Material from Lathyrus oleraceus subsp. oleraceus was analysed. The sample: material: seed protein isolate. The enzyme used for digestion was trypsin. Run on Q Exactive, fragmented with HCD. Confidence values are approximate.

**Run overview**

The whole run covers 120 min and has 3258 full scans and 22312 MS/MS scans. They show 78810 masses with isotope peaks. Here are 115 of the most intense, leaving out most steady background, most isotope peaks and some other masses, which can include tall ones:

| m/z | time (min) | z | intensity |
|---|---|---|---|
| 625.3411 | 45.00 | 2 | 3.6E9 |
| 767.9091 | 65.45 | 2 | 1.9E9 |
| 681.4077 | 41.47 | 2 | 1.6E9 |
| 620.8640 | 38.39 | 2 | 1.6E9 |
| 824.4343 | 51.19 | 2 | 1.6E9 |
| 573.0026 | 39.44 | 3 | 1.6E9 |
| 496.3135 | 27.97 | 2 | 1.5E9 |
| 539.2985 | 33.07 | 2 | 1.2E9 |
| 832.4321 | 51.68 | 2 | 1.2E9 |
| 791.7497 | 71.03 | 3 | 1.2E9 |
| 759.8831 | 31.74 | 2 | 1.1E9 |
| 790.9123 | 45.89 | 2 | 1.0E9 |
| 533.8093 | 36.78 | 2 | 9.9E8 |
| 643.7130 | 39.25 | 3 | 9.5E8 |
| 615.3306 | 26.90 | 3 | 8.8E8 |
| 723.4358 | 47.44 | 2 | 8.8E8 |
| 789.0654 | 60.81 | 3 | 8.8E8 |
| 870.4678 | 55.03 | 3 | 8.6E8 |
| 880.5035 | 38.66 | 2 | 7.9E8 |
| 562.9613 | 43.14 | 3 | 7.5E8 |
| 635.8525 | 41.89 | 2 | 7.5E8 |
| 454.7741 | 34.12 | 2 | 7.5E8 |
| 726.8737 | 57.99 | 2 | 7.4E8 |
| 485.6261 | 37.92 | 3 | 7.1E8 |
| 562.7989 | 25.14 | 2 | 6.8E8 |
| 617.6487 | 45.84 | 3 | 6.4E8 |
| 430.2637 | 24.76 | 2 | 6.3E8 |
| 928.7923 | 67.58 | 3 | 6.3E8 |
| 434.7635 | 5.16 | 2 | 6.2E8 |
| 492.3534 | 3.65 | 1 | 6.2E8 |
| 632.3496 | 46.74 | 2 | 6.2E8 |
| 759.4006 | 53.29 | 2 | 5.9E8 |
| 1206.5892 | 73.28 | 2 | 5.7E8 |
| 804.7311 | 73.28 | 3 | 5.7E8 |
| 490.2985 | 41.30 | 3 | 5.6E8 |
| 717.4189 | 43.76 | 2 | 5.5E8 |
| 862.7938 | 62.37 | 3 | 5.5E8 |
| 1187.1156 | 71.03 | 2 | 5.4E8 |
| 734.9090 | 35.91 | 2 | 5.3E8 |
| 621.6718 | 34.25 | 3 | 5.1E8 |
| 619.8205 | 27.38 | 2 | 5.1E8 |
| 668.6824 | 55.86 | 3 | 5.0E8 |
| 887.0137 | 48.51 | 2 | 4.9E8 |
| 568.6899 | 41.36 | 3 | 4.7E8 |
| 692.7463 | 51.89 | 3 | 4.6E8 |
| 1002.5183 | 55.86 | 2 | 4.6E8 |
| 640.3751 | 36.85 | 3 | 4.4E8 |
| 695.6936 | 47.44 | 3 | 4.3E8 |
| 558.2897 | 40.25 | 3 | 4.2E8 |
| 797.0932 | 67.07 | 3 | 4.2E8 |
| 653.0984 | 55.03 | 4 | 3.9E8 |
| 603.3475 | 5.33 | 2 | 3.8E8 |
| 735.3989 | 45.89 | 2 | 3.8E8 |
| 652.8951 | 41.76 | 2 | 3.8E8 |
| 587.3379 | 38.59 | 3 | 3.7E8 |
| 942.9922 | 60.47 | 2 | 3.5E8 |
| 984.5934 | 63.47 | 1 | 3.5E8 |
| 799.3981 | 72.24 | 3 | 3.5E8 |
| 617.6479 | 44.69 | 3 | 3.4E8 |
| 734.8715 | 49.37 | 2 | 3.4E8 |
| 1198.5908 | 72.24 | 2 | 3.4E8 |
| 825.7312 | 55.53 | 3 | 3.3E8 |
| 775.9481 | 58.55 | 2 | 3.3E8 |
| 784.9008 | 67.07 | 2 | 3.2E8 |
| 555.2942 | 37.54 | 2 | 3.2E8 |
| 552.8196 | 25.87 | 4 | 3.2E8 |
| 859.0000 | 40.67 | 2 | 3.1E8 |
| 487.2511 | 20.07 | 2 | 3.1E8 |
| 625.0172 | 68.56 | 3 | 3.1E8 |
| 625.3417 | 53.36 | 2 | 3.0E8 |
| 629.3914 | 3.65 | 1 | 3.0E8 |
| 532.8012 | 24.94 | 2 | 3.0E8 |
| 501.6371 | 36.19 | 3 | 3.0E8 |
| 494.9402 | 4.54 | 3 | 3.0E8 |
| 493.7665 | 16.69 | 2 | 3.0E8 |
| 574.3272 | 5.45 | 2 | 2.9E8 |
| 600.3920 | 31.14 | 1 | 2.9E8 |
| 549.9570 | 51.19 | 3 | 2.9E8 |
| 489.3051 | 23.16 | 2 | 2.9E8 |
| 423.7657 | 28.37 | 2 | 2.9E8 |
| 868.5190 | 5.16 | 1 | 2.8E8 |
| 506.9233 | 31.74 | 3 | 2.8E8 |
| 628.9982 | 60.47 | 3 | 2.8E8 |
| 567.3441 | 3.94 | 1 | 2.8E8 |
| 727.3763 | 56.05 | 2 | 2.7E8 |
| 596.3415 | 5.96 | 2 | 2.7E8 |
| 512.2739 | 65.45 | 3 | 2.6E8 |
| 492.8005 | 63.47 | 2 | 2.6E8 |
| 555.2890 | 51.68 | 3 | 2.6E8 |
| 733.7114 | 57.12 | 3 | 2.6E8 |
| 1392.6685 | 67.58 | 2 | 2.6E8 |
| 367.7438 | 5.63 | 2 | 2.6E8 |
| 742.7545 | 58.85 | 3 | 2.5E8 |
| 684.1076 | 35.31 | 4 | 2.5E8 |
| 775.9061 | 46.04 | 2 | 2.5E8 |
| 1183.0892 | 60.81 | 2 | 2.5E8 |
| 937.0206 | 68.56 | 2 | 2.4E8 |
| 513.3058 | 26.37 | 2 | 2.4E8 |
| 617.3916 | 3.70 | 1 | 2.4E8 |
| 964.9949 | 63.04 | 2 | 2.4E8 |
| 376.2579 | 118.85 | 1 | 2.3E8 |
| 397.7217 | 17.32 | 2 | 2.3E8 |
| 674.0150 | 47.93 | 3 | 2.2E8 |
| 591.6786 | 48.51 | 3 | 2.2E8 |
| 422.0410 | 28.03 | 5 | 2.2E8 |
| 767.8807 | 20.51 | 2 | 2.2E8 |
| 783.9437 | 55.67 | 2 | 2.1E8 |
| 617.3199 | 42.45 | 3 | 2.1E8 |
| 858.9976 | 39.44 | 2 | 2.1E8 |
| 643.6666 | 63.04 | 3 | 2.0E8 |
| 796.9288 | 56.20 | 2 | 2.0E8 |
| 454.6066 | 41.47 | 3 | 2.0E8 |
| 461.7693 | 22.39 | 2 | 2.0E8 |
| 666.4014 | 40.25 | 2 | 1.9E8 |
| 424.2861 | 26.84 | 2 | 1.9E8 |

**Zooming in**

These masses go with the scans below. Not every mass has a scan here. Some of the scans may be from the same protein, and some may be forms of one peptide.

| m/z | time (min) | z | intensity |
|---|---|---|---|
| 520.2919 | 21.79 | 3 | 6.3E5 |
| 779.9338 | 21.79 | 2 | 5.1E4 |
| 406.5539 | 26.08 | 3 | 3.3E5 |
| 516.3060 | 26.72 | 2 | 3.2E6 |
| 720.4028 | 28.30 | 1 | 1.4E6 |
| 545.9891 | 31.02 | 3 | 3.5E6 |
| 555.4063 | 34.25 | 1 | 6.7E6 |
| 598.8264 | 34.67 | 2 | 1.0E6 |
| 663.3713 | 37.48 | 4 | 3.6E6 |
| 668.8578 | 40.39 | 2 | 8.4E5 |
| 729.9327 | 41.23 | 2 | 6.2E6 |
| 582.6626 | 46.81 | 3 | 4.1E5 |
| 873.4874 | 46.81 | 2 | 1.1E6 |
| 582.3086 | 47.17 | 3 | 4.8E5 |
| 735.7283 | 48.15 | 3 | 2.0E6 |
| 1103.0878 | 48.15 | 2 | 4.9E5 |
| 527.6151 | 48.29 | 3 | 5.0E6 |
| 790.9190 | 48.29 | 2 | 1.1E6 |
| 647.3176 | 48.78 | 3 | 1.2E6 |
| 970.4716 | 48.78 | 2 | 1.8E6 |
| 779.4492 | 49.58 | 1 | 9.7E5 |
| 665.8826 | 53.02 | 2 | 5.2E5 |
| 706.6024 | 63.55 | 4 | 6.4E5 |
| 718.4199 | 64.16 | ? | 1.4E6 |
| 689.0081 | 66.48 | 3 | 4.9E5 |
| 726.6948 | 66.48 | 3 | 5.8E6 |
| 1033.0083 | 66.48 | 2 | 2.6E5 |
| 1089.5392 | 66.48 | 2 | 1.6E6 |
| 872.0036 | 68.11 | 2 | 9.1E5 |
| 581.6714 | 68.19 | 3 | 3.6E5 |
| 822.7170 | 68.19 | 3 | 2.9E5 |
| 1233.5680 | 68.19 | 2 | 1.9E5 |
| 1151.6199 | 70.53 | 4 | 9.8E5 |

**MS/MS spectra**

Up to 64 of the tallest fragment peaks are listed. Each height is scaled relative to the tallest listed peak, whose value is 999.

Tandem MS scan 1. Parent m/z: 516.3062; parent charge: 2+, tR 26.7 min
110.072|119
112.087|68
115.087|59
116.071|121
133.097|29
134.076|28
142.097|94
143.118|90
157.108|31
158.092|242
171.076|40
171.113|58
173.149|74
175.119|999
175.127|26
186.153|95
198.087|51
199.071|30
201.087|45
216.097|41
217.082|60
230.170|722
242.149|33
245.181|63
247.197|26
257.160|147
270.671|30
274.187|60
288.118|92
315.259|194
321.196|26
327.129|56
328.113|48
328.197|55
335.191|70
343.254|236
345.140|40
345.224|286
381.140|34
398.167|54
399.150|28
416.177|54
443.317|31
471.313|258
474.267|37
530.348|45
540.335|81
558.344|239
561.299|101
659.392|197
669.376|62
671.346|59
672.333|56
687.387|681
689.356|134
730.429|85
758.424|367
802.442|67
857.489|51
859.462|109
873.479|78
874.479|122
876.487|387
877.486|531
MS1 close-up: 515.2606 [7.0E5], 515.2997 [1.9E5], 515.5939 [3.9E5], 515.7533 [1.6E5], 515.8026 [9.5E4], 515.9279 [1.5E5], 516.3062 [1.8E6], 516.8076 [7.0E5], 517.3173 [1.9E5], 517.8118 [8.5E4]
Proposed peptide: (tmt)-LQSEAVR
Posterior probability: 0.99
Other possibilities: none in contention
Matched peaks:
mz,ion
175.12,y1
274.19,y2
345.22,y3
474.27,y4
561.30,y5
689.36,y6
343.25,b1
471.31,b2
558.34,b3
687.39,b4
758.42,b5
857.49,b6
157.11,y1-H2O
158.09,y1-NH3
257.16,y2-NH3
328.20,y3-NH3
671.35,y6-H2O
672.33,y6-NH3
540.34,b3-H2O
669.38,b4-H2O
315.26,a1
443.32,a2
530.35,a3
659.39,a4
730.43,a5
143.12,int(AV-CO)
171.11,int(AV)
198.09,int(QS-H2O)
199.07,int(SE-H2O)
201.09,int(EA)
216.10,int(QS)
217.08,int(SE)
288.12,int(SEA)
327.13,int(QSE-H2O)
345.14,int(QSE)
416.18,int(QSEA)
112.09,imm(R-NH3)
230.17,cleaved tag

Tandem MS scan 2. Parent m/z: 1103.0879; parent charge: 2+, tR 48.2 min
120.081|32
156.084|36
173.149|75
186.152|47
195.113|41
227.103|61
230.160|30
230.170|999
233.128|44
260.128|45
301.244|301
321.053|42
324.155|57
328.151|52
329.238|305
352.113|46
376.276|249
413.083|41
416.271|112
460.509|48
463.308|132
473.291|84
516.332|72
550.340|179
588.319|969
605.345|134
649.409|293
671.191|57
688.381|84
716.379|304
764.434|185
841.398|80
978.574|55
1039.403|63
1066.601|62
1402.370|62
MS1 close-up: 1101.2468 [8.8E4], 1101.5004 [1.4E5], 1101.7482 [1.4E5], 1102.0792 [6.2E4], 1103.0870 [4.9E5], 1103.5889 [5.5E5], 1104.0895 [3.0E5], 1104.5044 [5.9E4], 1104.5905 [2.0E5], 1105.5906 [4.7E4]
Proposed peptide: (tmt)-VSGDQPPETSTIDVSSK(tmt)
Posterior probability: 0.99
Other possibilities: none in contention
Matched peaks:
mz,ion
376.28,y1
463.31,y2
550.34,y3
649.41,y4
764.43,y5
978.57,y7
329.24,b1
416.27,b2
473.29,b3
588.32,b4
716.38,b5
301.24,a1
688.38,a5
195.11,int(PP)
227.10,int(PE)
324.16,int(PPE)
328.15,int(PET)
230.17,cleaved tag

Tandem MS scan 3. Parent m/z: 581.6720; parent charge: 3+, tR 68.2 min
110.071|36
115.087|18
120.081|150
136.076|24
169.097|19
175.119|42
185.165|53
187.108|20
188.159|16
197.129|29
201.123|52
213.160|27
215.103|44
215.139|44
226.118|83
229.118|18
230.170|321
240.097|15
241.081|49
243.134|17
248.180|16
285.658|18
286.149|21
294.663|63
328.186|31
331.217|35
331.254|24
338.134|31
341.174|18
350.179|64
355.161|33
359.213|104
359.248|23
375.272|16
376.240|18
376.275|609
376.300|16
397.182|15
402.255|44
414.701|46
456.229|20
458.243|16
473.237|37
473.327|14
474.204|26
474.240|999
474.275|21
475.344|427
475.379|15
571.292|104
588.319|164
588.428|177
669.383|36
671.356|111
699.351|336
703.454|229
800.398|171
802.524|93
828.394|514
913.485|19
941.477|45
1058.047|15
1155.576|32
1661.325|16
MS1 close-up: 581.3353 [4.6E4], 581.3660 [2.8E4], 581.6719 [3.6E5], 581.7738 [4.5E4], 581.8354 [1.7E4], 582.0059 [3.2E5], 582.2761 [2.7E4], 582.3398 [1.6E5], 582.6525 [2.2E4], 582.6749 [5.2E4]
Proposed peptide: (tmt)-EDPQEIVDLVK(tmt)
Posterior probability: 0.99
Other possibilities: none in contention
Matched peaks:
mz,ion
376.28,y1
475.34,y2
588.43,y3
703.45,y4
802.52,y5
359.21,b1
474.24,b2
571.29,b3
699.35,b4
828.39,b5
941.48,b6
1155.58,b8
359.25,y1-NH3
456.23,b2-H2O
331.22,a1
671.36,a4
800.40,a5
913.49,a6
185.17,int(IV-CO)
187.11,int(VD-CO)
201.12,int(DL-CO)
213.16,int(IV)
215.10,int(VD)
215.14,int(EI-CO)
226.12,int(PQ)
229.12,int(DL)
243.13,int(EI)
328.19,int(IVD)
355.16,int(PQE)
230.17,cleaved tag

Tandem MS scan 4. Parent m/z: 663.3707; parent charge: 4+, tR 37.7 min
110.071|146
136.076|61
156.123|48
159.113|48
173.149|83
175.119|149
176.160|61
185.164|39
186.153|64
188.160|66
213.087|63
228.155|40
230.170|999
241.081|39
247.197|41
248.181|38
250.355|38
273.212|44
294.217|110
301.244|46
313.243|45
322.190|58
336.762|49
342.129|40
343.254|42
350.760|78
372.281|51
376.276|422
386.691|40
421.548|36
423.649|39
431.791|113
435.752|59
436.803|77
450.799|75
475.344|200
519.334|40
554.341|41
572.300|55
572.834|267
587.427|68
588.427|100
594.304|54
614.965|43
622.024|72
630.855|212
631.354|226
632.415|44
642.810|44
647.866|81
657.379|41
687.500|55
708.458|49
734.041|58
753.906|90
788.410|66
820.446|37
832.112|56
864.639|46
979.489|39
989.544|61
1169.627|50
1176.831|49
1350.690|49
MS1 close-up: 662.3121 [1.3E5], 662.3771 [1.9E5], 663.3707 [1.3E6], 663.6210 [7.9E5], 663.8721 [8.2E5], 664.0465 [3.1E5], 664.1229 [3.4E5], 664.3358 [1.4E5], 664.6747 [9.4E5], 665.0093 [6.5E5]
Proposed peptide: (tmt)-K(tmt)LAEEDPDESTDK(tmt)EK(tmt)
Posterior probability: 0.99
Other possibilities: none in contention
Matched peaks:
mz,ion
376.28,y1
431.79,y3^2
647.87,y7^2
753.91,y9^2
587.43,b1
294.22,b1^2
350.76,b2^2
450.80,b4^2
572.83,b6^2
342.13,int(EDP)
230.17,cleaved tag

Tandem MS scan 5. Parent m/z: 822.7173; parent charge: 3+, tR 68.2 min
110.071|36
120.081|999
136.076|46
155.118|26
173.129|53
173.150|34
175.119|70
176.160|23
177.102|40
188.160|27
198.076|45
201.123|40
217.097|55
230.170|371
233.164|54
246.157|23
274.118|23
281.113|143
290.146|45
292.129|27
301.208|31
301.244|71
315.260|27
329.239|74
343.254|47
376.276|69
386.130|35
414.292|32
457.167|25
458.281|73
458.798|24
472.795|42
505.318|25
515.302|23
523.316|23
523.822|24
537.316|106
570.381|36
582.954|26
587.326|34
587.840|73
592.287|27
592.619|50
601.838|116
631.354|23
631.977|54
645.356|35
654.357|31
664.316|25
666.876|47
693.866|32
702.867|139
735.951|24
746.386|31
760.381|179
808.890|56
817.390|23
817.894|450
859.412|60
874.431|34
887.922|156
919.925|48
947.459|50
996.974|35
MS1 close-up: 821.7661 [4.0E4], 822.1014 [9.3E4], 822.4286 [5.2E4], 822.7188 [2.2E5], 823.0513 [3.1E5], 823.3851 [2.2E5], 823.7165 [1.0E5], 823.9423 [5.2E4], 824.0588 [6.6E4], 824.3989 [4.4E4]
Proposed peptide: (tmt)-VEEK(tmt)EESDDDM(ox)GFSLFD
Posterior probability: 0.99
Other possibilities: none in contention
Matched peaks:
mz,ion
281.11,y2
329.24,b1
458.28,b2
587.33,b3
472.80,b4^2
537.32,b5^2
601.84,b6^2
645.36,b7^2
702.87,b8^2
760.38,b9^2
817.89,b10^2
919.93,b12^2
693.87,b8-H2O^2
808.89,b10-H2O^2
301.24,a1
173.13,int(SL-CO)
201.12,int(SL)
274.12,int(GFS-H2O)
292.13,int(GFS)
120.08,imm(F)
230.17,cleaved tag

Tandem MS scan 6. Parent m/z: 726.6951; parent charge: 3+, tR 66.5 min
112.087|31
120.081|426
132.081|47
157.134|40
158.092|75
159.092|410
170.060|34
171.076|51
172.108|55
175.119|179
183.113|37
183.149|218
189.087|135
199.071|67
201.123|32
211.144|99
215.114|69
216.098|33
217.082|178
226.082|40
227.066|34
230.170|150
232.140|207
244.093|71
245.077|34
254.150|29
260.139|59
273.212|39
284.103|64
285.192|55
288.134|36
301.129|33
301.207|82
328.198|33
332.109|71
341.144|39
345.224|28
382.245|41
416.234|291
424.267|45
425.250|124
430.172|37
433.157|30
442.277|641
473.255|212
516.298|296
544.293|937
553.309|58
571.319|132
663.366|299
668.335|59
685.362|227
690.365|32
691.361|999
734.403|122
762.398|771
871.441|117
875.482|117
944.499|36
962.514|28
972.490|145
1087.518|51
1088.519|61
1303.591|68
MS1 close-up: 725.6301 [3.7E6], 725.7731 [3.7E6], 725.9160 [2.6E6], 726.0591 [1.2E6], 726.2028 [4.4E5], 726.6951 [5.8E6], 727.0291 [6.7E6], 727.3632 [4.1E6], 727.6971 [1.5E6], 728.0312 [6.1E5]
Proposed peptide: (tmt)-ADGAFAISEDTWNEPIGR
Posterior probability: 0.99
Other possibilities: none in contention
Matched peaks:
mz,ion
175.12,y1
232.14,y2
345.22,y3
442.28,y4
571.32,y5
685.36,y6
871.44,y7
972.49,y8
1087.52,y9
1303.59,y11
301.21,b1
416.23,b2
473.26,b3
544.29,b4
691.36,b5
762.40,b6
875.48,b7
962.51,b8
158.09,y1-NH3
215.11,y2-NH3
328.20,y3-NH3
424.27,y4-H2O
425.25,y4-NH3
553.31,y5-H2O
668.34,y6-NH3
944.50,b8-H2O
273.21,a1
516.30,a4
663.37,a5
734.40,a6
183.11,int(IS-H2O)
183.15,int(PI-CO)
189.09,int(SE-CO)
199.07,int(SE-H2O)
201.12,int(IS)
211.14,int(PI)
216.10,int(NE-CO)
217.08,int(SE)
226.08,int(NE-H2O)
227.07,int(ED-H2O)
244.09,int(NE)
245.08,int(ED)
260.14,int(TW-CO)
288.13,int(TW)
301.13,int(WN)
332.11,int(SED)
341.14,int(NEP)
430.17,int(WNE)
433.16,int(SEDT)
112.09,imm(R-NH3)
120.08,imm(F)
159.09,imm(W)
230.17,cleaved tag
1088.52,y9 M+1

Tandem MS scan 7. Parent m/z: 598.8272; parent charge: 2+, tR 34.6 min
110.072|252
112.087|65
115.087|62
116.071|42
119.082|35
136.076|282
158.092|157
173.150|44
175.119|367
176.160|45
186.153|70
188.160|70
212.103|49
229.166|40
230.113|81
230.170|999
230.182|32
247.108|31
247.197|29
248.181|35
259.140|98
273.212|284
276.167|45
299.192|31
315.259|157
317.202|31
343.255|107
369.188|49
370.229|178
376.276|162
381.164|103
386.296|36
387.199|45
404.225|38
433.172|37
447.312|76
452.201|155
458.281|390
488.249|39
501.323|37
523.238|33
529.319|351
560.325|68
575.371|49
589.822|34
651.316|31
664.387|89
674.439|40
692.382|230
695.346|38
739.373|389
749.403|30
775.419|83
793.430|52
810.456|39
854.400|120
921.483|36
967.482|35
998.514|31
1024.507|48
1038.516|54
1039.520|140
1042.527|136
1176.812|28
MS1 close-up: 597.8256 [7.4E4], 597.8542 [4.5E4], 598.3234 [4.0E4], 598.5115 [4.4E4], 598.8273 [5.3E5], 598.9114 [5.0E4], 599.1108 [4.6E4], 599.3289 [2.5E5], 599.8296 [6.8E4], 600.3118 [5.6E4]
Proposed peptide: (tmt)-IDAYTQTR
Posterior probability: 0.99
Other possibilities: none in contention
Matched peaks:
mz,ion
175.12,y1
276.17,y2
404.23,y3
739.37,y6
854.40,y7
343.26,b1
458.28,b2
529.32,b3
692.38,b4
793.43,b5
921.48,b6
158.09,y1-NH3
259.14,y2-NH3
387.20,y3-NH3
488.25,y4-NH3
651.32,y5-NH3
775.42,b5-H2O
315.26,a1
501.32,a3
664.39,a4
589.82,parent-H2O^2
212.10,int(TQ-H2O)
230.11,int(TQ)
112.09,imm(R-NH3)
136.08,imm(Y)
230.17,cleaved tag

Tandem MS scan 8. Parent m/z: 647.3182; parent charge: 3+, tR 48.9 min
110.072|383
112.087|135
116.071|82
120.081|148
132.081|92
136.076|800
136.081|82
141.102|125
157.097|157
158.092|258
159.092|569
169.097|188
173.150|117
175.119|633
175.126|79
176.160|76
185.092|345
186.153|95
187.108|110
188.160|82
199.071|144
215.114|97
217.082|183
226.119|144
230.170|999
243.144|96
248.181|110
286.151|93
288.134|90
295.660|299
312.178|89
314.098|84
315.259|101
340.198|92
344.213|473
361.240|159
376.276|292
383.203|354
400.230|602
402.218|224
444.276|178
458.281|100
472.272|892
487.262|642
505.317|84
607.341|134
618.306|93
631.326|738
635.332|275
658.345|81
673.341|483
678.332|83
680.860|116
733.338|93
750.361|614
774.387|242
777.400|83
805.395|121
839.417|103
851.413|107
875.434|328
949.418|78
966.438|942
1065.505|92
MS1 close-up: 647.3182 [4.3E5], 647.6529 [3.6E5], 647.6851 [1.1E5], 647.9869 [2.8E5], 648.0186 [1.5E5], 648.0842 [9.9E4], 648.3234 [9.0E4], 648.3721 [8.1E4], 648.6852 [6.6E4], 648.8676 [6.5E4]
Proposed peptide: (tmt)-NQYDTDVTTWSPAGR
Posterior probability: 0.99
Other possibilities: none in contention
Matched peaks:
mz,ion
175.12,y1
400.23,y4
487.26,y5
673.34,y6
774.39,y7
875.43,y8
344.21,b1
472.27,b2
635.33,b3
750.36,b4
851.41,b5
966.44,b6
1065.51,b7
158.09,y1-NH3
215.11,y2-NH3
286.15,y3-NH3
383.20,y4-NH3
618.31,b3-NH3
733.34,b4-NH3
949.42,b6-NH3
444.28,a2
607.34,a3
141.10,int(PA-CO)
157.10,int(SP-CO)
169.10,int(PA)
185.09,int(SP)
199.07,int(DT-H2O)
217.08,int(DT)
226.12,int(PAG)
288.13,int(TW)
112.09,imm(R-NH3)
136.08,imm(Y)
159.09,imm(W)
230.17,cleaved tag

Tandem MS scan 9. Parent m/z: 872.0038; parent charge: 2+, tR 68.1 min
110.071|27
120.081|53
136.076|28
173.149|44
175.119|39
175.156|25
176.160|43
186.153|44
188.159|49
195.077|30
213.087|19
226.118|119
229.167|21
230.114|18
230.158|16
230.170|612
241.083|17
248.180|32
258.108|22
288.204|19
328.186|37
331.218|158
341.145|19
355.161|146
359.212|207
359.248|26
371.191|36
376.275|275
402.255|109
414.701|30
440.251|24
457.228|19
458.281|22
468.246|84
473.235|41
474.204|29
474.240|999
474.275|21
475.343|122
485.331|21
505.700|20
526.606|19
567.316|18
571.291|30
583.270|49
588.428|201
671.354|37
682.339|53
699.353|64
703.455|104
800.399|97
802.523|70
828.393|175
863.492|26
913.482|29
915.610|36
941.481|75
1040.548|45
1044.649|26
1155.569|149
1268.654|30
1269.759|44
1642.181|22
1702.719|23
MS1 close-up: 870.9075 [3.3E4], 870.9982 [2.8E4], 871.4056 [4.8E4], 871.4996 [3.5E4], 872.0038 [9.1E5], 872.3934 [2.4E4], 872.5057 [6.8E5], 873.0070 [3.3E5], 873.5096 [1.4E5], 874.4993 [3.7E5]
The same neutral mass as scan 3, in a different charge state and at about the same time. Recurring here: that scan's b5, b6, b8, y1, y2, y3, y4 and y5.
Proposed peptide: (tmt)-EDPQEIVDLVK(tmt)
Posterior probability: 0.99
Other possibilities: none in contention
Matched peaks:
mz,ion
376.28,y1
475.34,y2
588.43,y3
703.46,y4
802.52,y5
915.61,y6
1044.65,y7
1269.76,y9
359.21,b1
474.24,b2
571.29,b3
699.35,b4
828.39,b5
941.48,b6
1040.55,b7
1155.57,b8
1268.65,b9
359.25,y1-NH3
331.22,a1
671.35,a4
800.40,a5
913.48,a6
863.49,parent-NH3^2
213.09,int(DP)
226.12,int(PQ)
230.11,int(QE-CO)
258.11,int(QE)
328.19,int(IVD)
341.15,int(DPQ)
355.16,int(PQE)
371.19,int(QEI)
457.23,int(EIVD)
468.25,int(PQEI)
567.32,int(PQEIV)
682.34,int(PQEIVD)
230.17,cleaved tag

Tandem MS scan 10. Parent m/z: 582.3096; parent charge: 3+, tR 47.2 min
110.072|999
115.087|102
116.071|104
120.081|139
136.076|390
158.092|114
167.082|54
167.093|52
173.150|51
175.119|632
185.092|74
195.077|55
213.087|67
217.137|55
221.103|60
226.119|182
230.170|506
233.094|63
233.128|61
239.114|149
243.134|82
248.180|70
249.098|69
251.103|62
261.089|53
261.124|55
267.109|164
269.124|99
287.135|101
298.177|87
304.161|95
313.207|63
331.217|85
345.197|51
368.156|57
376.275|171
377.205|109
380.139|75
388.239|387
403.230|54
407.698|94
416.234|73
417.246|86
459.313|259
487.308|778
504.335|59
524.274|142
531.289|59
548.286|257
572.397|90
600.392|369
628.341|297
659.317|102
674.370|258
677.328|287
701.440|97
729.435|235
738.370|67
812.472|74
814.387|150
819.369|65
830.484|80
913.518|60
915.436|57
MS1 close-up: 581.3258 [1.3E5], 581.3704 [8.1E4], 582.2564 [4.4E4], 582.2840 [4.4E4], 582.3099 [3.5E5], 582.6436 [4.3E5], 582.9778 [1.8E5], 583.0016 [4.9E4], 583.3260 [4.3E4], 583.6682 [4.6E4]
Proposed peptide: (tmt)-TGVLETTHEMLER
Posterior probability: 0.99
Other possibilities: none in contention
Matched peaks:
mz,ion
175.12,y1
304.16,y2
417.25,y3
548.29,y4
677.33,y5
814.39,y6
407.70,y6^2
915.44,y7
331.22,b1
388.24,b2
487.31,b3
600.39,b4
729.44,b5
830.48,b6
158.09,y1-NH3
287.14,y2-NH3
659.32,y5-H2O
812.47,b6-H2O
913.52,b7-H2O
459.31,a3
572.40,a4
701.44,a5
221.10,int(TH-H2O)
233.09,int(EM-CO)
239.11,int(TH)
243.13,int(LE)
249.10,int(HE-H2O)
261.09,int(EM)
267.11,int(HE)
368.16,int(THE)
110.07,imm(H)
230.17,cleaved tag

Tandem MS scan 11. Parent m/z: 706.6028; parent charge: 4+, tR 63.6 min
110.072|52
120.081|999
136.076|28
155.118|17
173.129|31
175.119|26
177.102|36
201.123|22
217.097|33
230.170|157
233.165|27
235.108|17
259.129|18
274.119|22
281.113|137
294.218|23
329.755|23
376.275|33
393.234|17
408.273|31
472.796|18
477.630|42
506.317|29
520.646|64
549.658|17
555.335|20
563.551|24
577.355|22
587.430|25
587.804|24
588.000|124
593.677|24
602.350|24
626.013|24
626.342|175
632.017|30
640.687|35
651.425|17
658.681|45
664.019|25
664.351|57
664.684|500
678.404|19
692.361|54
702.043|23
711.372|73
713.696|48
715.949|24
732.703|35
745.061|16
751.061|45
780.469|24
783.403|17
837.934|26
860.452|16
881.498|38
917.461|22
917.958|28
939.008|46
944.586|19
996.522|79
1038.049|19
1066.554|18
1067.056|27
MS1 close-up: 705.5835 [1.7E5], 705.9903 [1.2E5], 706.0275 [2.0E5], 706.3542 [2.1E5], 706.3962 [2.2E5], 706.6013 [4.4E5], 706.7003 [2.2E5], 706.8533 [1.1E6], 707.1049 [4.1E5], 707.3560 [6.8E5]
Against scan 5, the neutral mass is about 357.25 Da heavier. The peaks in common include scan 5's y2. Shifted by that mass, divided by the ion's charge: scan 5's b3 to 944.59 (b4 here), b4^2 to 651.43 (b5^2 here), b5^2 to 715.95 (b6^2 here), b6^2 to 780.47 (b7^2 here), b8^2 to 881.50 (b9^2 here).
Proposed peptide: (tmt)-K(tmt)VEEK(tmt)EESDDDM(ox)GFSLFD
Posterior probability: 0.99
Other possibilities: none in contention
Matched peaks:
mz,ion
281.11,y2
587.43,b1
294.22,b1^2
408.27,b3^2
944.59,b4
472.80,b4^2
651.43,b5^2
715.95,b6^2
477.63,b6^3
780.47,b7^2
520.65,b7^3
549.66,b8^3
881.50,b9^2
588.00,b9^3
939.01,b10^2
626.34,b10^3
996.52,b11^2
664.68,b11^3
713.70,b12^3
732.70,b13^3
173.13,int(SL-CO)
201.12,int(SL)
217.10,int(FS-H2O)
235.11,int(FS)
120.08,imm(F)
230.17,cleaved tag

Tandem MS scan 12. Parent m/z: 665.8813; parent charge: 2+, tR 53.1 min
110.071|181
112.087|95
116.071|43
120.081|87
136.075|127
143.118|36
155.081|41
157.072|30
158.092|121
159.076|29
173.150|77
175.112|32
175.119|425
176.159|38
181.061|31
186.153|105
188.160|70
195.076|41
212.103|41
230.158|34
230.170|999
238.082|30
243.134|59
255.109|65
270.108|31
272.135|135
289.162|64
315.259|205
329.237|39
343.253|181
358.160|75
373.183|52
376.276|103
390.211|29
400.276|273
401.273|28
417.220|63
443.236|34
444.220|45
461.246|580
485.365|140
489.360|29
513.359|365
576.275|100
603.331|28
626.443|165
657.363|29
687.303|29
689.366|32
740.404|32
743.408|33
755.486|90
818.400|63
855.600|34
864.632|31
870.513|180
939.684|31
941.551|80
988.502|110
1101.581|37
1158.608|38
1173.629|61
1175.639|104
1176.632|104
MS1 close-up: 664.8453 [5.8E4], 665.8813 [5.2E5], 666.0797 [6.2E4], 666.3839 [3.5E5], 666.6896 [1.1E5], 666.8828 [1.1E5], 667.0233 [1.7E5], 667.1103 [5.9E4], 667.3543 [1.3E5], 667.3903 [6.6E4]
Proposed peptide: (tmt)-LGIIEDATNR
Posterior probability: 0.99
Other possibilities: none in contention
Matched peaks:
mz,ion
175.12,y1
289.16,y2
390.21,y3
461.25,y4
576.28,y5
818.40,y7
988.50,y9
343.25,b1
400.28,b2
513.36,b3
626.44,b4
755.49,b5
870.51,b6
941.55,b7
158.09,y1-NH3
272.14,y2-NH3
373.18,y3-NH3
443.24,y4-H2O
444.22,y4-NH3
687.30,y6-H2O
315.26,a1
485.37,a3
657.36,parent-NH3^2
243.13,int(IE)
358.16,int(IED)
112.09,imm(R-NH3)
230.17,cleaved tag

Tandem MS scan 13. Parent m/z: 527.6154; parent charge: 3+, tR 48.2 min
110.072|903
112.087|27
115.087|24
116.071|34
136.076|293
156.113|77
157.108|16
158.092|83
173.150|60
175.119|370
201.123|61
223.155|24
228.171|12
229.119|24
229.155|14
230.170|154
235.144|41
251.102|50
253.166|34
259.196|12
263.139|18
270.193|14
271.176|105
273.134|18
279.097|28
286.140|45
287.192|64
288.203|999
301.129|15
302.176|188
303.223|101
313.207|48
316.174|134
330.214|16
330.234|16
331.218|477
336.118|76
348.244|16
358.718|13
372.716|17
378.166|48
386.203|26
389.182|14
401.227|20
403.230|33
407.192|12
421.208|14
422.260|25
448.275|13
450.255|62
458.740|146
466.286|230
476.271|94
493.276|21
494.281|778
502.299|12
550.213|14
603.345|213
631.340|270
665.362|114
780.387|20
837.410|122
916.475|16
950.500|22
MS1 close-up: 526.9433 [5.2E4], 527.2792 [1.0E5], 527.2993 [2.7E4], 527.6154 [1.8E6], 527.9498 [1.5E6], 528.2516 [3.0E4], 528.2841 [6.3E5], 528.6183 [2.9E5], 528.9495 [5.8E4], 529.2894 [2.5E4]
Proposed peptide: (tmt)-TYHIGDYVDIR
Posterior probability: 0.99
Other possibilities: none in contention
Matched peaks:
mz,ion
175.12,y1
288.20,y2
403.23,y3
502.30,y4
665.36,y5
780.39,y6
837.41,y7
950.50,y8
331.22,b1
494.28,b2
631.34,b3
316.17,b3^2
372.72,b4^2
401.23,b5^2
916.48,b6
458.74,b6^2
157.11,y1-H2O
158.09,y1-NH3
270.19,y2-H2O
271.18,y2-NH3
386.20,y3-NH3
476.27,b2-H2O
303.22,a1
466.29,a2
603.35,a3
201.12,int(DI-CO)
229.12,int(DI)
235.14,int(YV-CO)
251.10,int(DY-CO)
263.14,int(YV)
273.13,int(YH-CO)
279.10,int(DY)
286.14,int(IGD)
301.13,int(YH)
336.12,int(GDY)
378.17,int(DYV)
110.07,imm(H)
112.09,imm(R-NH3)
136.08,imm(Y)
230.17,cleaved tag

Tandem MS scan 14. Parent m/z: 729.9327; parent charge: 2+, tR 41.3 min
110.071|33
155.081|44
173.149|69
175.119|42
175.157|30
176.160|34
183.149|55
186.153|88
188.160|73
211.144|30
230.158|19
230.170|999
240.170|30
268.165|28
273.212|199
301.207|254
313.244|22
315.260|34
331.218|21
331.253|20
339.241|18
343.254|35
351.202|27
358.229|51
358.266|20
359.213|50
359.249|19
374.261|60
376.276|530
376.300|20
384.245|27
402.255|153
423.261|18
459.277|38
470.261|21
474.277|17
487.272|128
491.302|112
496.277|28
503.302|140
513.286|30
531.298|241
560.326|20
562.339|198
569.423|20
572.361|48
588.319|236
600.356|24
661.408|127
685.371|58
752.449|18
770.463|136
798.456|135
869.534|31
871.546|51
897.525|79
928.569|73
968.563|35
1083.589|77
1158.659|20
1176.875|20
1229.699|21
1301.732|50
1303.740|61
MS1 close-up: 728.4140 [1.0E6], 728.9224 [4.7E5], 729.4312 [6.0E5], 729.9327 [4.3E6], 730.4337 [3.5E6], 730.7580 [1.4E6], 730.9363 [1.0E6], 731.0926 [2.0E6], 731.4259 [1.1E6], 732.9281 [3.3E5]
Proposed peptide: (tmt)-ATEGPIVADK(tmt)
Posterior probability: 0.99
Other possibilities: none in contention
Matched peaks:
mz,ion
376.28,y1
491.30,y2
562.34,y3
661.41,y4
871.55,y6
928.57,y7
1158.66,y9
301.21,b1
402.26,b2
531.30,b3
588.32,b4
685.37,b5
798.46,b6
897.53,b7
968.56,b8
1083.59,b9
358.27,y1-H2O
359.25,y1-NH3
474.28,y2-NH3
384.25,b2-H2O
513.29,b3-H2O
273.21,a1
374.26,a2
503.30,a3
560.33,a4
770.46,a6
869.53,a7
155.08,int(GP)
183.15,int(PI-CO)
211.14,int(PI)
268.17,int(GPI)
496.28,int(PIVAD)
230.17,cleaved tag

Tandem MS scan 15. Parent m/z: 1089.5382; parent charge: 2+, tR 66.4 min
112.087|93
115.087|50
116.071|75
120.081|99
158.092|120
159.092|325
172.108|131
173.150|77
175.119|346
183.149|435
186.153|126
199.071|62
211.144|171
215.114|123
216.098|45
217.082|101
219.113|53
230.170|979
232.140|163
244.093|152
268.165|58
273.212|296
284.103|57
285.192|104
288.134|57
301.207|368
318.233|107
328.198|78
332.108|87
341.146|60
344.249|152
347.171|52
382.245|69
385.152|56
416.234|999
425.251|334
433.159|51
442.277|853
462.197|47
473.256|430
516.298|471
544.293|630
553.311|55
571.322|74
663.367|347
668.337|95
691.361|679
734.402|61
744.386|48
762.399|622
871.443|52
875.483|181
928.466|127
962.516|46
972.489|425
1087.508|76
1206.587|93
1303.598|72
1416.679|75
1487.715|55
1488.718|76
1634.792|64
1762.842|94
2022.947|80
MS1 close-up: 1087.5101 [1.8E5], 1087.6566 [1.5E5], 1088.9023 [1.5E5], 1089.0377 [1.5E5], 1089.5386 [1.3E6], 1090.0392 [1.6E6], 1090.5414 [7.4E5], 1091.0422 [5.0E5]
The same neutral mass as scan 6, in a different charge state and at about the same time. The peaks in common include that scan's y1, y2, y4, y5, y7, y8, y9 and y11.
Proposed peptide: (tmt)-ADGAFAISEDTWNEPIGR
Posterior probability: 0.99
Other possibilities: none in contention
Matched peaks:
mz,ion
175.12,y1
232.14,y2
442.28,y4
571.32,y5
871.44,y7
972.49,y8
1087.51,y9
1303.60,y11
1416.68,y12
1487.72,y13
1634.79,y14
1762.84,y16
301.21,b1
416.23,b2
473.26,b3
544.29,b4
691.36,b5
762.40,b6
875.48,b7
962.52,b8
1206.59,b10
158.09,y1-NH3
215.11,y2-NH3
328.20,y3-NH3
425.25,y4-NH3
553.31,y5-H2O
668.34,y6-NH3
744.39,b6-H2O
273.21,a1
516.30,a4
663.37,a5
734.40,a6
183.15,int(PI-CO)
199.07,int(SE-H2O)
211.14,int(PI)
216.10,int(NE-CO)
217.08,int(SE)
219.11,int(AF)
244.09,int(NE)
268.17,int(PIG)
288.13,int(TW)
332.11,int(SED)
341.15,int(NEP)
347.17,int(GAFA)
433.16,int(SEDT)
112.09,imm(R-NH3)
120.08,imm(F)
159.09,imm(W)
230.17,cleaved tag
1488.72,y13 M+1

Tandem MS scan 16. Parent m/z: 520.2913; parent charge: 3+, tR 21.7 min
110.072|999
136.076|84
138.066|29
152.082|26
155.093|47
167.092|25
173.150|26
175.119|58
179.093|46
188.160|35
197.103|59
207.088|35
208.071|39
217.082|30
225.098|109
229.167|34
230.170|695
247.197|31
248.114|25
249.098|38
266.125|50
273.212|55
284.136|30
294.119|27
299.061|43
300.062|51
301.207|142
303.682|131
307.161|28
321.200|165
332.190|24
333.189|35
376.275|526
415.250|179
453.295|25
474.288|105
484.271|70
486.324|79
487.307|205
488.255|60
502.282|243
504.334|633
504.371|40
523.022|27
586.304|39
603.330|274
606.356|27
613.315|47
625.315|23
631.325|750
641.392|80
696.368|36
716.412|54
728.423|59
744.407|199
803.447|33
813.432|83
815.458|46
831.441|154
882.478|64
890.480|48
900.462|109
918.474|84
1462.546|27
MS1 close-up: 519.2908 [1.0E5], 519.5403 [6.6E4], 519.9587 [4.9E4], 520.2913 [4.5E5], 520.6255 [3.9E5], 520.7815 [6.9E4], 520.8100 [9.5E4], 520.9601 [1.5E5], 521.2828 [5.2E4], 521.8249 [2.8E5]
Proposed peptide: (tmt)-ANSELSSHQK(tmt)
Posterior probability: 0.99
Other possibilities: none in contention
Matched peaks:
mz,ion
376.28,y1
504.33,y2
641.39,y3
321.20,y3^2
728.42,y4
815.46,y5
301.21,b1
415.25,b2
502.28,b3
631.33,b4
744.41,b5
831.44,b6
918.47,b7
486.32,y2-H2O
487.31,y2-NH3
484.27,b3-H2O
613.32,b4-H2O
813.43,b6-H2O
900.46,b7-H2O
273.21,a1
474.29,a3
603.33,a4
716.41,a5
803.45,a6
890.48,a7
197.10,int(SH-CO)
207.09,int(SH-H2O)
217.08,int(SE)
225.10,int(SH)
266.13,int(HQ)
110.07,imm(H)
230.17,cleaved tag

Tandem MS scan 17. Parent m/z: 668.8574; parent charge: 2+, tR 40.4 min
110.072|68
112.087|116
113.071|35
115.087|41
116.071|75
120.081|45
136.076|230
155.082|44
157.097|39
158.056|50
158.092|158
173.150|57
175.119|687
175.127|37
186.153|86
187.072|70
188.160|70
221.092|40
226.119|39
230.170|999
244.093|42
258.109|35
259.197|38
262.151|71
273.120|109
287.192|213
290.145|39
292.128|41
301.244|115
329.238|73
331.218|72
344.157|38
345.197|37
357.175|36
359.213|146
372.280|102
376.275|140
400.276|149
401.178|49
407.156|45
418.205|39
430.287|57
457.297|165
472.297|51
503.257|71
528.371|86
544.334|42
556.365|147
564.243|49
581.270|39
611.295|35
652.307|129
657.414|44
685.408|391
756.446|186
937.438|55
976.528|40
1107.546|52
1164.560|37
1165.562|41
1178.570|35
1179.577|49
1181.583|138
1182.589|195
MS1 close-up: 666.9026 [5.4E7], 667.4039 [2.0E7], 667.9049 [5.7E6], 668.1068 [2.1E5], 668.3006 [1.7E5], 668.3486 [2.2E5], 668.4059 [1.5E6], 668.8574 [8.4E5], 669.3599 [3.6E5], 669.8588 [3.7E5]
Proposed peptide: (tmt)-GLGVEAYGADR
Posterior probability: 0.99
Other possibilities: none in contention
Matched peaks:
mz,ion
175.12,y1
290.15,y2
418.21,y4
581.27,y5
652.31,y6
937.44,y9
287.19,b1
400.28,b2
457.30,b3
556.37,b4
685.41,b5
756.45,b6
976.53,b8
158.09,y1-NH3
273.12,y2-NH3
344.16,y3-NH3
401.18,y4-NH3
564.24,y5-NH3
259.20,a1
372.28,a2
528.37,a4
657.41,a5
157.10,int(GV)
187.07,int(AD)
221.09,int(YG)
244.09,int(GAD)
292.13,int(AYG)
357.18,int(GVEA)
407.16,int(YGAD)
112.09,imm(R-NH3)
136.08,imm(Y)
230.17,cleaved tag

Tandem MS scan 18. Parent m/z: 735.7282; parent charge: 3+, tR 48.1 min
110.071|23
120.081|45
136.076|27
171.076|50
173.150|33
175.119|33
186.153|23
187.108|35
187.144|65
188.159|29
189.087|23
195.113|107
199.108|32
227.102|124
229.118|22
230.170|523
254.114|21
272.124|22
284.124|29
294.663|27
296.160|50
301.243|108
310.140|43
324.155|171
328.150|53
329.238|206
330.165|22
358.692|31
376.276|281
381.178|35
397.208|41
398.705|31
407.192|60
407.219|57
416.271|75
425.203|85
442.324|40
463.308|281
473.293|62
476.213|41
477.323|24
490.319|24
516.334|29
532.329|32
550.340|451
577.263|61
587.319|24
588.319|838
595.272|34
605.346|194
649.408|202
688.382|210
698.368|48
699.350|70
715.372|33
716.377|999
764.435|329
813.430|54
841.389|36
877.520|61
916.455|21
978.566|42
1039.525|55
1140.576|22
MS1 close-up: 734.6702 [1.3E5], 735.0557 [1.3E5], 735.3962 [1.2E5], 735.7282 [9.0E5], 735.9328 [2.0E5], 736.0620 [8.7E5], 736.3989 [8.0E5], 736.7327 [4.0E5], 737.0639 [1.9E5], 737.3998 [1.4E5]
Same neutral mass as scan 2, in a different charge state and at about the same time. The peaks in common include scan 2's b4, b5, y1, y2, y3, y4, y5 and y7.
Proposed peptide: (tmt)-VSGDQPPETSTIDVSSK(tmt)
Posterior probability: 0.99
Other possibilities: none in contention
Matched peaks:
mz,ion
376.28,y1
463.31,y2
550.34,y3
649.41,y4
764.44,y5
877.52,y6
978.57,y7
329.24,b1
416.27,b2
473.29,b3
588.32,b4
716.38,b5
813.43,b6
1039.53,b8
1140.58,b9
532.33,y3-H2O
698.37,b5-H2O
699.35,b5-NH3
301.24,a1
688.38,a5
171.08,int(TS-H2O)
187.11,int(VS)
189.09,int(TS)
195.11,int(PP)
199.11,int(PE-CO)
227.10,int(PE)
229.12,int(ID)
310.14,int(PET-H2O)
324.16,int(PPE)
328.15,int(PET)
330.17,int(TID)
425.20,int(PPET)
230.17,cleaved tag

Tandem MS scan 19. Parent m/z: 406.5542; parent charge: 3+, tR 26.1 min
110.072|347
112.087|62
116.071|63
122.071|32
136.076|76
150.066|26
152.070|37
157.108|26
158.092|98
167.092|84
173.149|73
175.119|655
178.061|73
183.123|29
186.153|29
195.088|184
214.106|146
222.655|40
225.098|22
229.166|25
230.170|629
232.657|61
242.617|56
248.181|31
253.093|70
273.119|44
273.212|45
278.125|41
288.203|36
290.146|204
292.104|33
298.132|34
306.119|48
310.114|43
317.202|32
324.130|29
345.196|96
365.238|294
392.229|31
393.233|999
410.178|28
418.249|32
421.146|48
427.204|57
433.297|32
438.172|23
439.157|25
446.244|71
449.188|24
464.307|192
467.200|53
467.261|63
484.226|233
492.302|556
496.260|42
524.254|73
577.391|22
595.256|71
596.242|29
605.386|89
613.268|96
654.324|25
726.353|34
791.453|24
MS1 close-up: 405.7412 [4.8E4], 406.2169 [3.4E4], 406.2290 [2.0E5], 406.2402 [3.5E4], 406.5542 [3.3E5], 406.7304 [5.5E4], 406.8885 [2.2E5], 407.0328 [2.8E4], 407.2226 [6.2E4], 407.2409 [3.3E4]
Proposed peptide: (tmt)-YVLEGHDR
Posterior probability: 0.99
Other possibilities: none in contention
Matched peaks:
mz,ion
175.12,y1
290.15,y2
427.20,y3
214.11,y3^2
484.23,y4
242.62,y4^2
613.27,y5
726.35,y6
393.23,b1
492.30,b2
605.39,b3
791.45,b5
157.11,y1-H2O
158.09,y1-NH3
273.12,y2-NH3
410.18,y3-NH3
467.20,y4-NH3
595.26,y5-H2O
596.24,y5-NH3
298.13,y5-H2O^2
365.24,a1
464.31,a2
577.39,a3
167.09,int(GH-CO)
195.09,int(GH)
225.10,int(HD-CO)
253.09,int(HD)
306.12,int(EGH-H2O)
310.11,int(GHD)
324.13,int(EGH)
439.16,int(EGHD)
110.07,imm(H)
112.09,imm(R-NH3)
136.08,imm(Y)
230.17,cleaved tag

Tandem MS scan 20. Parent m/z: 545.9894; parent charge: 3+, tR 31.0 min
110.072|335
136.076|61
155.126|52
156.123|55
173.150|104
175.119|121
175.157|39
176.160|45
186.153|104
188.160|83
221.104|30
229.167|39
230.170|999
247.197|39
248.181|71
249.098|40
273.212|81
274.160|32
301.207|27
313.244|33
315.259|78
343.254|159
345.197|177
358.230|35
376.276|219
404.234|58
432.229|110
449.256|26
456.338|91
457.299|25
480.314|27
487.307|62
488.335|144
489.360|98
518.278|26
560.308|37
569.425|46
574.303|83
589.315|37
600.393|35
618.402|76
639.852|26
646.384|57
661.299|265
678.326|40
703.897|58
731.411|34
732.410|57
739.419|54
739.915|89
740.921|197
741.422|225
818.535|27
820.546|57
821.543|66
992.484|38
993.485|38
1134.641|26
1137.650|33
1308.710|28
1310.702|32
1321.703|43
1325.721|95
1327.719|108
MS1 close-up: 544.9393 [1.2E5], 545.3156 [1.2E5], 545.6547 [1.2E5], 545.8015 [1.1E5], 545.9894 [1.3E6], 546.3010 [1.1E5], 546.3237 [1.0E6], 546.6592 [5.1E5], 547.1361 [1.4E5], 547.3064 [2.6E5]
Proposed peptide: (tmt)-DSNDK(tmt)ELK(tmt)
Posterior probability: 0.99
Other possibilities: none in contention
Matched peaks:
mz,ion
376.28,y1
489.36,y2
618.40,y3
488.34,y4^2
646.38,y7^2
345.20,b1
432.23,b2
661.30,b4
574.30,b6^2
600.39,y3-H2O
404.23,a2
518.28,a3
230.17,cleaved tag

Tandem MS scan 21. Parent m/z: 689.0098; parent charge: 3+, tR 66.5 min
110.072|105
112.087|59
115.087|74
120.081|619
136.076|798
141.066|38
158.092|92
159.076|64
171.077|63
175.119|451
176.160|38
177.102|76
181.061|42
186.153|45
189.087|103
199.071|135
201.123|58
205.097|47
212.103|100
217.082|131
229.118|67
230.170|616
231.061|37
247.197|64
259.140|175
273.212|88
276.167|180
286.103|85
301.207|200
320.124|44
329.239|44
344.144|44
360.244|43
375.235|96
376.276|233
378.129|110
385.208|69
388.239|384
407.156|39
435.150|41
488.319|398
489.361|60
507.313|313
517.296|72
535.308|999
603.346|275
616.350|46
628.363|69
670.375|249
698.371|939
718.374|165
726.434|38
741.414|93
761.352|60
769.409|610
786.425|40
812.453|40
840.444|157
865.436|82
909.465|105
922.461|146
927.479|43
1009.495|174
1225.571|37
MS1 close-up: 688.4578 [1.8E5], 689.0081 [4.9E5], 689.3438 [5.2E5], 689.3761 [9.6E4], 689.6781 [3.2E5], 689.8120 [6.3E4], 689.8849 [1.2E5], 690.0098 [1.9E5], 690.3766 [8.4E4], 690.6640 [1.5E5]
Proposed peptide: (tmt)-ASFYAASESGFDDLVTR
Posterior probability: 0.99
Other possibilities: none in contention
Matched peaks:
mz,ion
175.12,y1
276.17,y2
375.24,y3
488.32,y4
603.35,y5
718.37,y6
865.44,y7
922.46,y8
1009.50,y9
1225.57,y11
301.21,b1
388.24,b2
535.31,b3
698.37,b4
769.41,b5
840.44,b6
927.48,b7
158.09,y1-NH3
259.14,y2-NH3
517.30,b3-H2O
909.47,b7-H2O
273.21,a1
360.24,a2
507.31,a3
670.38,a4
741.41,a5
812.45,a6
141.07,int(AS-H2O)
159.08,int(AS)
177.10,int(GF-CO)
189.09,int(SE-CO)
199.07,int(SE-H2O)
201.12,int(VT)
205.10,int(GF)
217.08,int(SE)
229.12,int(DL)
231.06,int(DD)
320.12,int(GFD)
344.14,int(DDL)
378.13,int(FDD)
407.16,int(SGFD)
435.15,int(GFDD)
112.09,imm(R-NH3)
120.08,imm(F)
136.08,imm(Y)
230.17,cleaved tag

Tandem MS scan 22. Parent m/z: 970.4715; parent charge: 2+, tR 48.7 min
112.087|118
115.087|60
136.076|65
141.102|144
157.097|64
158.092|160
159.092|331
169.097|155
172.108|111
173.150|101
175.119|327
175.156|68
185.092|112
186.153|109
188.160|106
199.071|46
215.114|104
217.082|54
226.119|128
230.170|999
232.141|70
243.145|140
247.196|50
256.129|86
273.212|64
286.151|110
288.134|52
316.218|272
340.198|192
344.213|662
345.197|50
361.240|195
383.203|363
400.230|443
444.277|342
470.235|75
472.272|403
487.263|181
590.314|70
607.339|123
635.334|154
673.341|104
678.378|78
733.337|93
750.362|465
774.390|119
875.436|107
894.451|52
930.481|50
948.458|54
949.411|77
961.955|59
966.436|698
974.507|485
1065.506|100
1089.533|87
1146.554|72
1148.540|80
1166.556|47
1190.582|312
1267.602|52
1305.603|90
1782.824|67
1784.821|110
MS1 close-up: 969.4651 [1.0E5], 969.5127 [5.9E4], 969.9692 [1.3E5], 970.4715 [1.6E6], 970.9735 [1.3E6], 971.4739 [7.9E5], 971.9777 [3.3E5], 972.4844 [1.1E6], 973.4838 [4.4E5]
The same neutral mass as scan 8, in a different charge state and at about the same time. The peaks in common include scan 8's b6, b7, y1, y4, y5, y6, y7 and y8.
Proposed peptide: (tmt)-NQYDTDVTTWSPAGR
Posterior probability: 0.99
Other possibilities: none in contention
Matched peaks:
mz,ion
175.12,y1
232.14,y2
400.23,y4
487.26,y5
673.34,y6
774.39,y7
875.44,y8
974.51,y9
1089.53,y10
1190.58,y11
1305.60,y12
344.21,b1
472.27,b2
635.33,b3
750.36,b4
966.44,b6
1065.51,b7
1166.56,b8
1267.60,b9
158.09,y1-NH3
215.11,y2-NH3
286.15,y3-NH3
383.20,y4-NH3
470.24,y5-NH3
733.34,b4-NH3
949.41,b6-NH3
1148.54,b8-H2O
316.22,a1
444.28,a2
607.34,a3
961.96,parent-NH3^2
141.10,int(PA-CO)
157.10,int(SP-CO)
169.10,int(PA)
185.09,int(SP)
199.07,int(DT-H2O)
217.08,int(DT)
226.12,int(PAG)
256.13,int(SPA)
288.13,int(TW)
112.09,imm(R-NH3)
136.08,imm(Y)
159.09,imm(W)
230.17,cleaved tag

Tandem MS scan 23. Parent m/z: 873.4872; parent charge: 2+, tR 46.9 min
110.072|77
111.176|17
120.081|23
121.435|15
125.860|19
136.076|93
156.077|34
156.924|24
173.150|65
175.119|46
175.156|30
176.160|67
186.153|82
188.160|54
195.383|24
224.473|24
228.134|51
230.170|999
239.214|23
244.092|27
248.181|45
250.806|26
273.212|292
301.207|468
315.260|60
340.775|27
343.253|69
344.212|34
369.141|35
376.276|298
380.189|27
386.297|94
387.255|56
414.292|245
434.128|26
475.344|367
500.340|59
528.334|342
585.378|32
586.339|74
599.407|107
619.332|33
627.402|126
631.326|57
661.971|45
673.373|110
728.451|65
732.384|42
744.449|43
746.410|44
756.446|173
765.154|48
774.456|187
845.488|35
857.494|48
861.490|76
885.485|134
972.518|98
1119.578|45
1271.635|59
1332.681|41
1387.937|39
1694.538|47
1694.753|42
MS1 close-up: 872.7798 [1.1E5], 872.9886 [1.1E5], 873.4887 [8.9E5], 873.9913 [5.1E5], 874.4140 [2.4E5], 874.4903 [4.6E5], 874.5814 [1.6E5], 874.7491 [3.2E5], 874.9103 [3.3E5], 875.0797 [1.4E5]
Proposed peptide: (tmt)-ALNVEESPSDVK(tmt)
Posterior probability: 0.99
Other possibilities: none in contention
Matched peaks:
mz,ion
376.28,y1
475.34,y2
774.46,y5
861.49,y6
1119.58,y8
1332.68,y10
301.21,b1
414.29,b2
528.33,b3
627.40,b4
756.45,b5
885.49,b6
972.52,b7
1271.64,b10
273.21,a1
386.30,a2
500.34,a3
599.41,a4
728.45,a5
857.49,a6
228.13,int(LN)
230.17,cleaved tag

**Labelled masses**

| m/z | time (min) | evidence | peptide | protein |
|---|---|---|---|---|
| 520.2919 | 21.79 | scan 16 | (tmt)-ANSELSSHQK(tmt) | Proteasome subunit alpha type-6 (A0A9D4W288) |
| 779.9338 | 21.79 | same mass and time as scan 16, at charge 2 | (tmt)-ANSELSSHQK(tmt) | Proteasome subunit alpha type-6 (A0A9D4W288) |
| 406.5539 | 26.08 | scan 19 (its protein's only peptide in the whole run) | (tmt)-YVLEGHDR | Coatomer subunit alpha (A0A9D4WCI4) (rests on one peptide) |
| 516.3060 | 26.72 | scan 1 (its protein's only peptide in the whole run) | (tmt)-LQSEAVR | Ribosomal protein (A0A9D4WTX0) (rests on one peptide) |
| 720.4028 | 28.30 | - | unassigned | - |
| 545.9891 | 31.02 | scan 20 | (tmt)-DSNDK(tmt)ELK(tmt) | Endoplasmin homolog (A0A9D4VYL1) |
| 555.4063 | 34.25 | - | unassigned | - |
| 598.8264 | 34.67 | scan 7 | (tmt)-IDAYTQTR | glutathione transferase (A0A9D4W5S9) |
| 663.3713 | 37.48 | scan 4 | (tmt)-K(tmt)LAEEDPDESTDK(tmt)EK(tmt) | Endoplasmin homolog (A0A9D4VYL1) |
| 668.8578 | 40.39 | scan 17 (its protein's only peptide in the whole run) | (tmt)-GLGVEAYGADR | Pyruvate dehydrogenase E1 component subunit alpha (A0A9D5AV12) (rests on one peptide) |
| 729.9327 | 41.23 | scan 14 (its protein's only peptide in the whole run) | (tmt)-ATEGPIVADK(tmt) | Proteasome subunit beta (A0A9D5B5E5) (rests on one peptide) |
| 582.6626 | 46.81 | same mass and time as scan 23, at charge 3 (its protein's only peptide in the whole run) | (tmt)-ALNVEESPSDVK(tmt) | prx (rests on one peptide) |
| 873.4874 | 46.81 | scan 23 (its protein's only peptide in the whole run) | (tmt)-ALNVEESPSDVK(tmt) | prx (rests on one peptide) |
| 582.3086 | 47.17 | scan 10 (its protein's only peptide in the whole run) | (tmt)-TGVLETTHEMLER | ATP phosphoribosyltransferase (A0A9D5H1A3) (rests on one peptide) |
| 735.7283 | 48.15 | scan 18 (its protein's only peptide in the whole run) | (tmt)-VSGDQPPETSTIDVSSK(tmt) | UDP-glucuronate decarboxylase (A0A9D4VSL6) (rests on one peptide) |
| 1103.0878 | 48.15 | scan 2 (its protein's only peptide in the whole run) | (tmt)-VSGDQPPETSTIDVSSK(tmt) | UDP-glucuronate decarboxylase (A0A9D4VSL6) (rests on one peptide) |
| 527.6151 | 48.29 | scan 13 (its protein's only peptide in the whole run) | (tmt)-TYHIGDYVDIR | 60S ribosomal protein L21-2 (A0A9D4XPN1) (rests on one peptide) |
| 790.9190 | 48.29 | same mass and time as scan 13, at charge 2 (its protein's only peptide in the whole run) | (tmt)-TYHIGDYVDIR | 60S ribosomal protein L21-2 (A0A9D4XPN1) (rests on one peptide) |
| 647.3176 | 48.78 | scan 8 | (tmt)-NQYDTDVTTWSPAGR | Proteasome subunit alpha type-6 (A0A9D4W288) |
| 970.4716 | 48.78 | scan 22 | (tmt)-NQYDTDVTTWSPAGR | Proteasome subunit alpha type-6 (A0A9D4W288) |
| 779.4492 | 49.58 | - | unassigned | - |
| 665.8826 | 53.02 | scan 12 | (tmt)-LGIIEDATNR | Endoplasmin homolog (A0A9D4VYL1) |
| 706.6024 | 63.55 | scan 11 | (tmt)-K(tmt)VEEK(tmt)EESDDDM(ox)GFSLFD | Uncharacterized protein (A0A9D5AMG1) |
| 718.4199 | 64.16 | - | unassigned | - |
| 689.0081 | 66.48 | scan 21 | (tmt)-ASFYAASESGFDDLVTR | Gfo/Idh/MocA-like oxidoreductase N-terminal domain-containing protein (A0A9D5GWY1) |
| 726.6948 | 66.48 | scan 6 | (tmt)-ADGAFAISEDTWNEPIGR | Endoplasmin homolog (A0A9D4VYL1) |
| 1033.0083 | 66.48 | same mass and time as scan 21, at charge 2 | (tmt)-ASFYAASESGFDDLVTR | Gfo/Idh/MocA-like oxidoreductase N-terminal domain-containing protein (A0A9D5GWY1) |
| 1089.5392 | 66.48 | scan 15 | (tmt)-ADGAFAISEDTWNEPIGR | Endoplasmin homolog (A0A9D4VYL1) |
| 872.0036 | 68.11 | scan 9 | (tmt)-EDPQEIVDLVK(tmt) | glutathione transferase (A0A9D4W5S9) |
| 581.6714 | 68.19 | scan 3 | (tmt)-EDPQEIVDLVK(tmt) | glutathione transferase (A0A9D4W5S9) |
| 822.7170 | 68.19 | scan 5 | (tmt)-VEEK(tmt)EESDDDM(ox)GFSLFD | Uncharacterized protein (A0A9D5AMG1) |
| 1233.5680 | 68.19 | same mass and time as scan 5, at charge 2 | (tmt)-VEEK(tmt)EESDDDM(ox)GFSLFD | Uncharacterized protein (A0A9D5AMG1) |
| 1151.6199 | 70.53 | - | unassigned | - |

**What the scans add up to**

- Scans 3, 7 and 9: 2 peptides of glutathione transferase (KIW84_061882, A0A9D4W5S9). These scans cover residues 212-230 of its 237 residues.
- Scans 4, 6, 12, 15 and 20: 4 peptides of Endoplasmin homolog (KIW84_060072, A0A9D4VYL1). These scans cover residues 229-246, 484-498, 526-535 and 633-640 of its 817 residues.
- Scans 5 and 11: 2 peptides of Uncharacterized protein (KIW84_057178, A0A9D5AMG1). These scans cover residues 98-115 of its 115 residues.
- Scans 8, 16 and 22: 2 peptides of Proteasome subunit alpha type-6 (KIW84_060180, A0A9D4W288). These scans cover residues 34-48 and 82-91 of its 315 residues.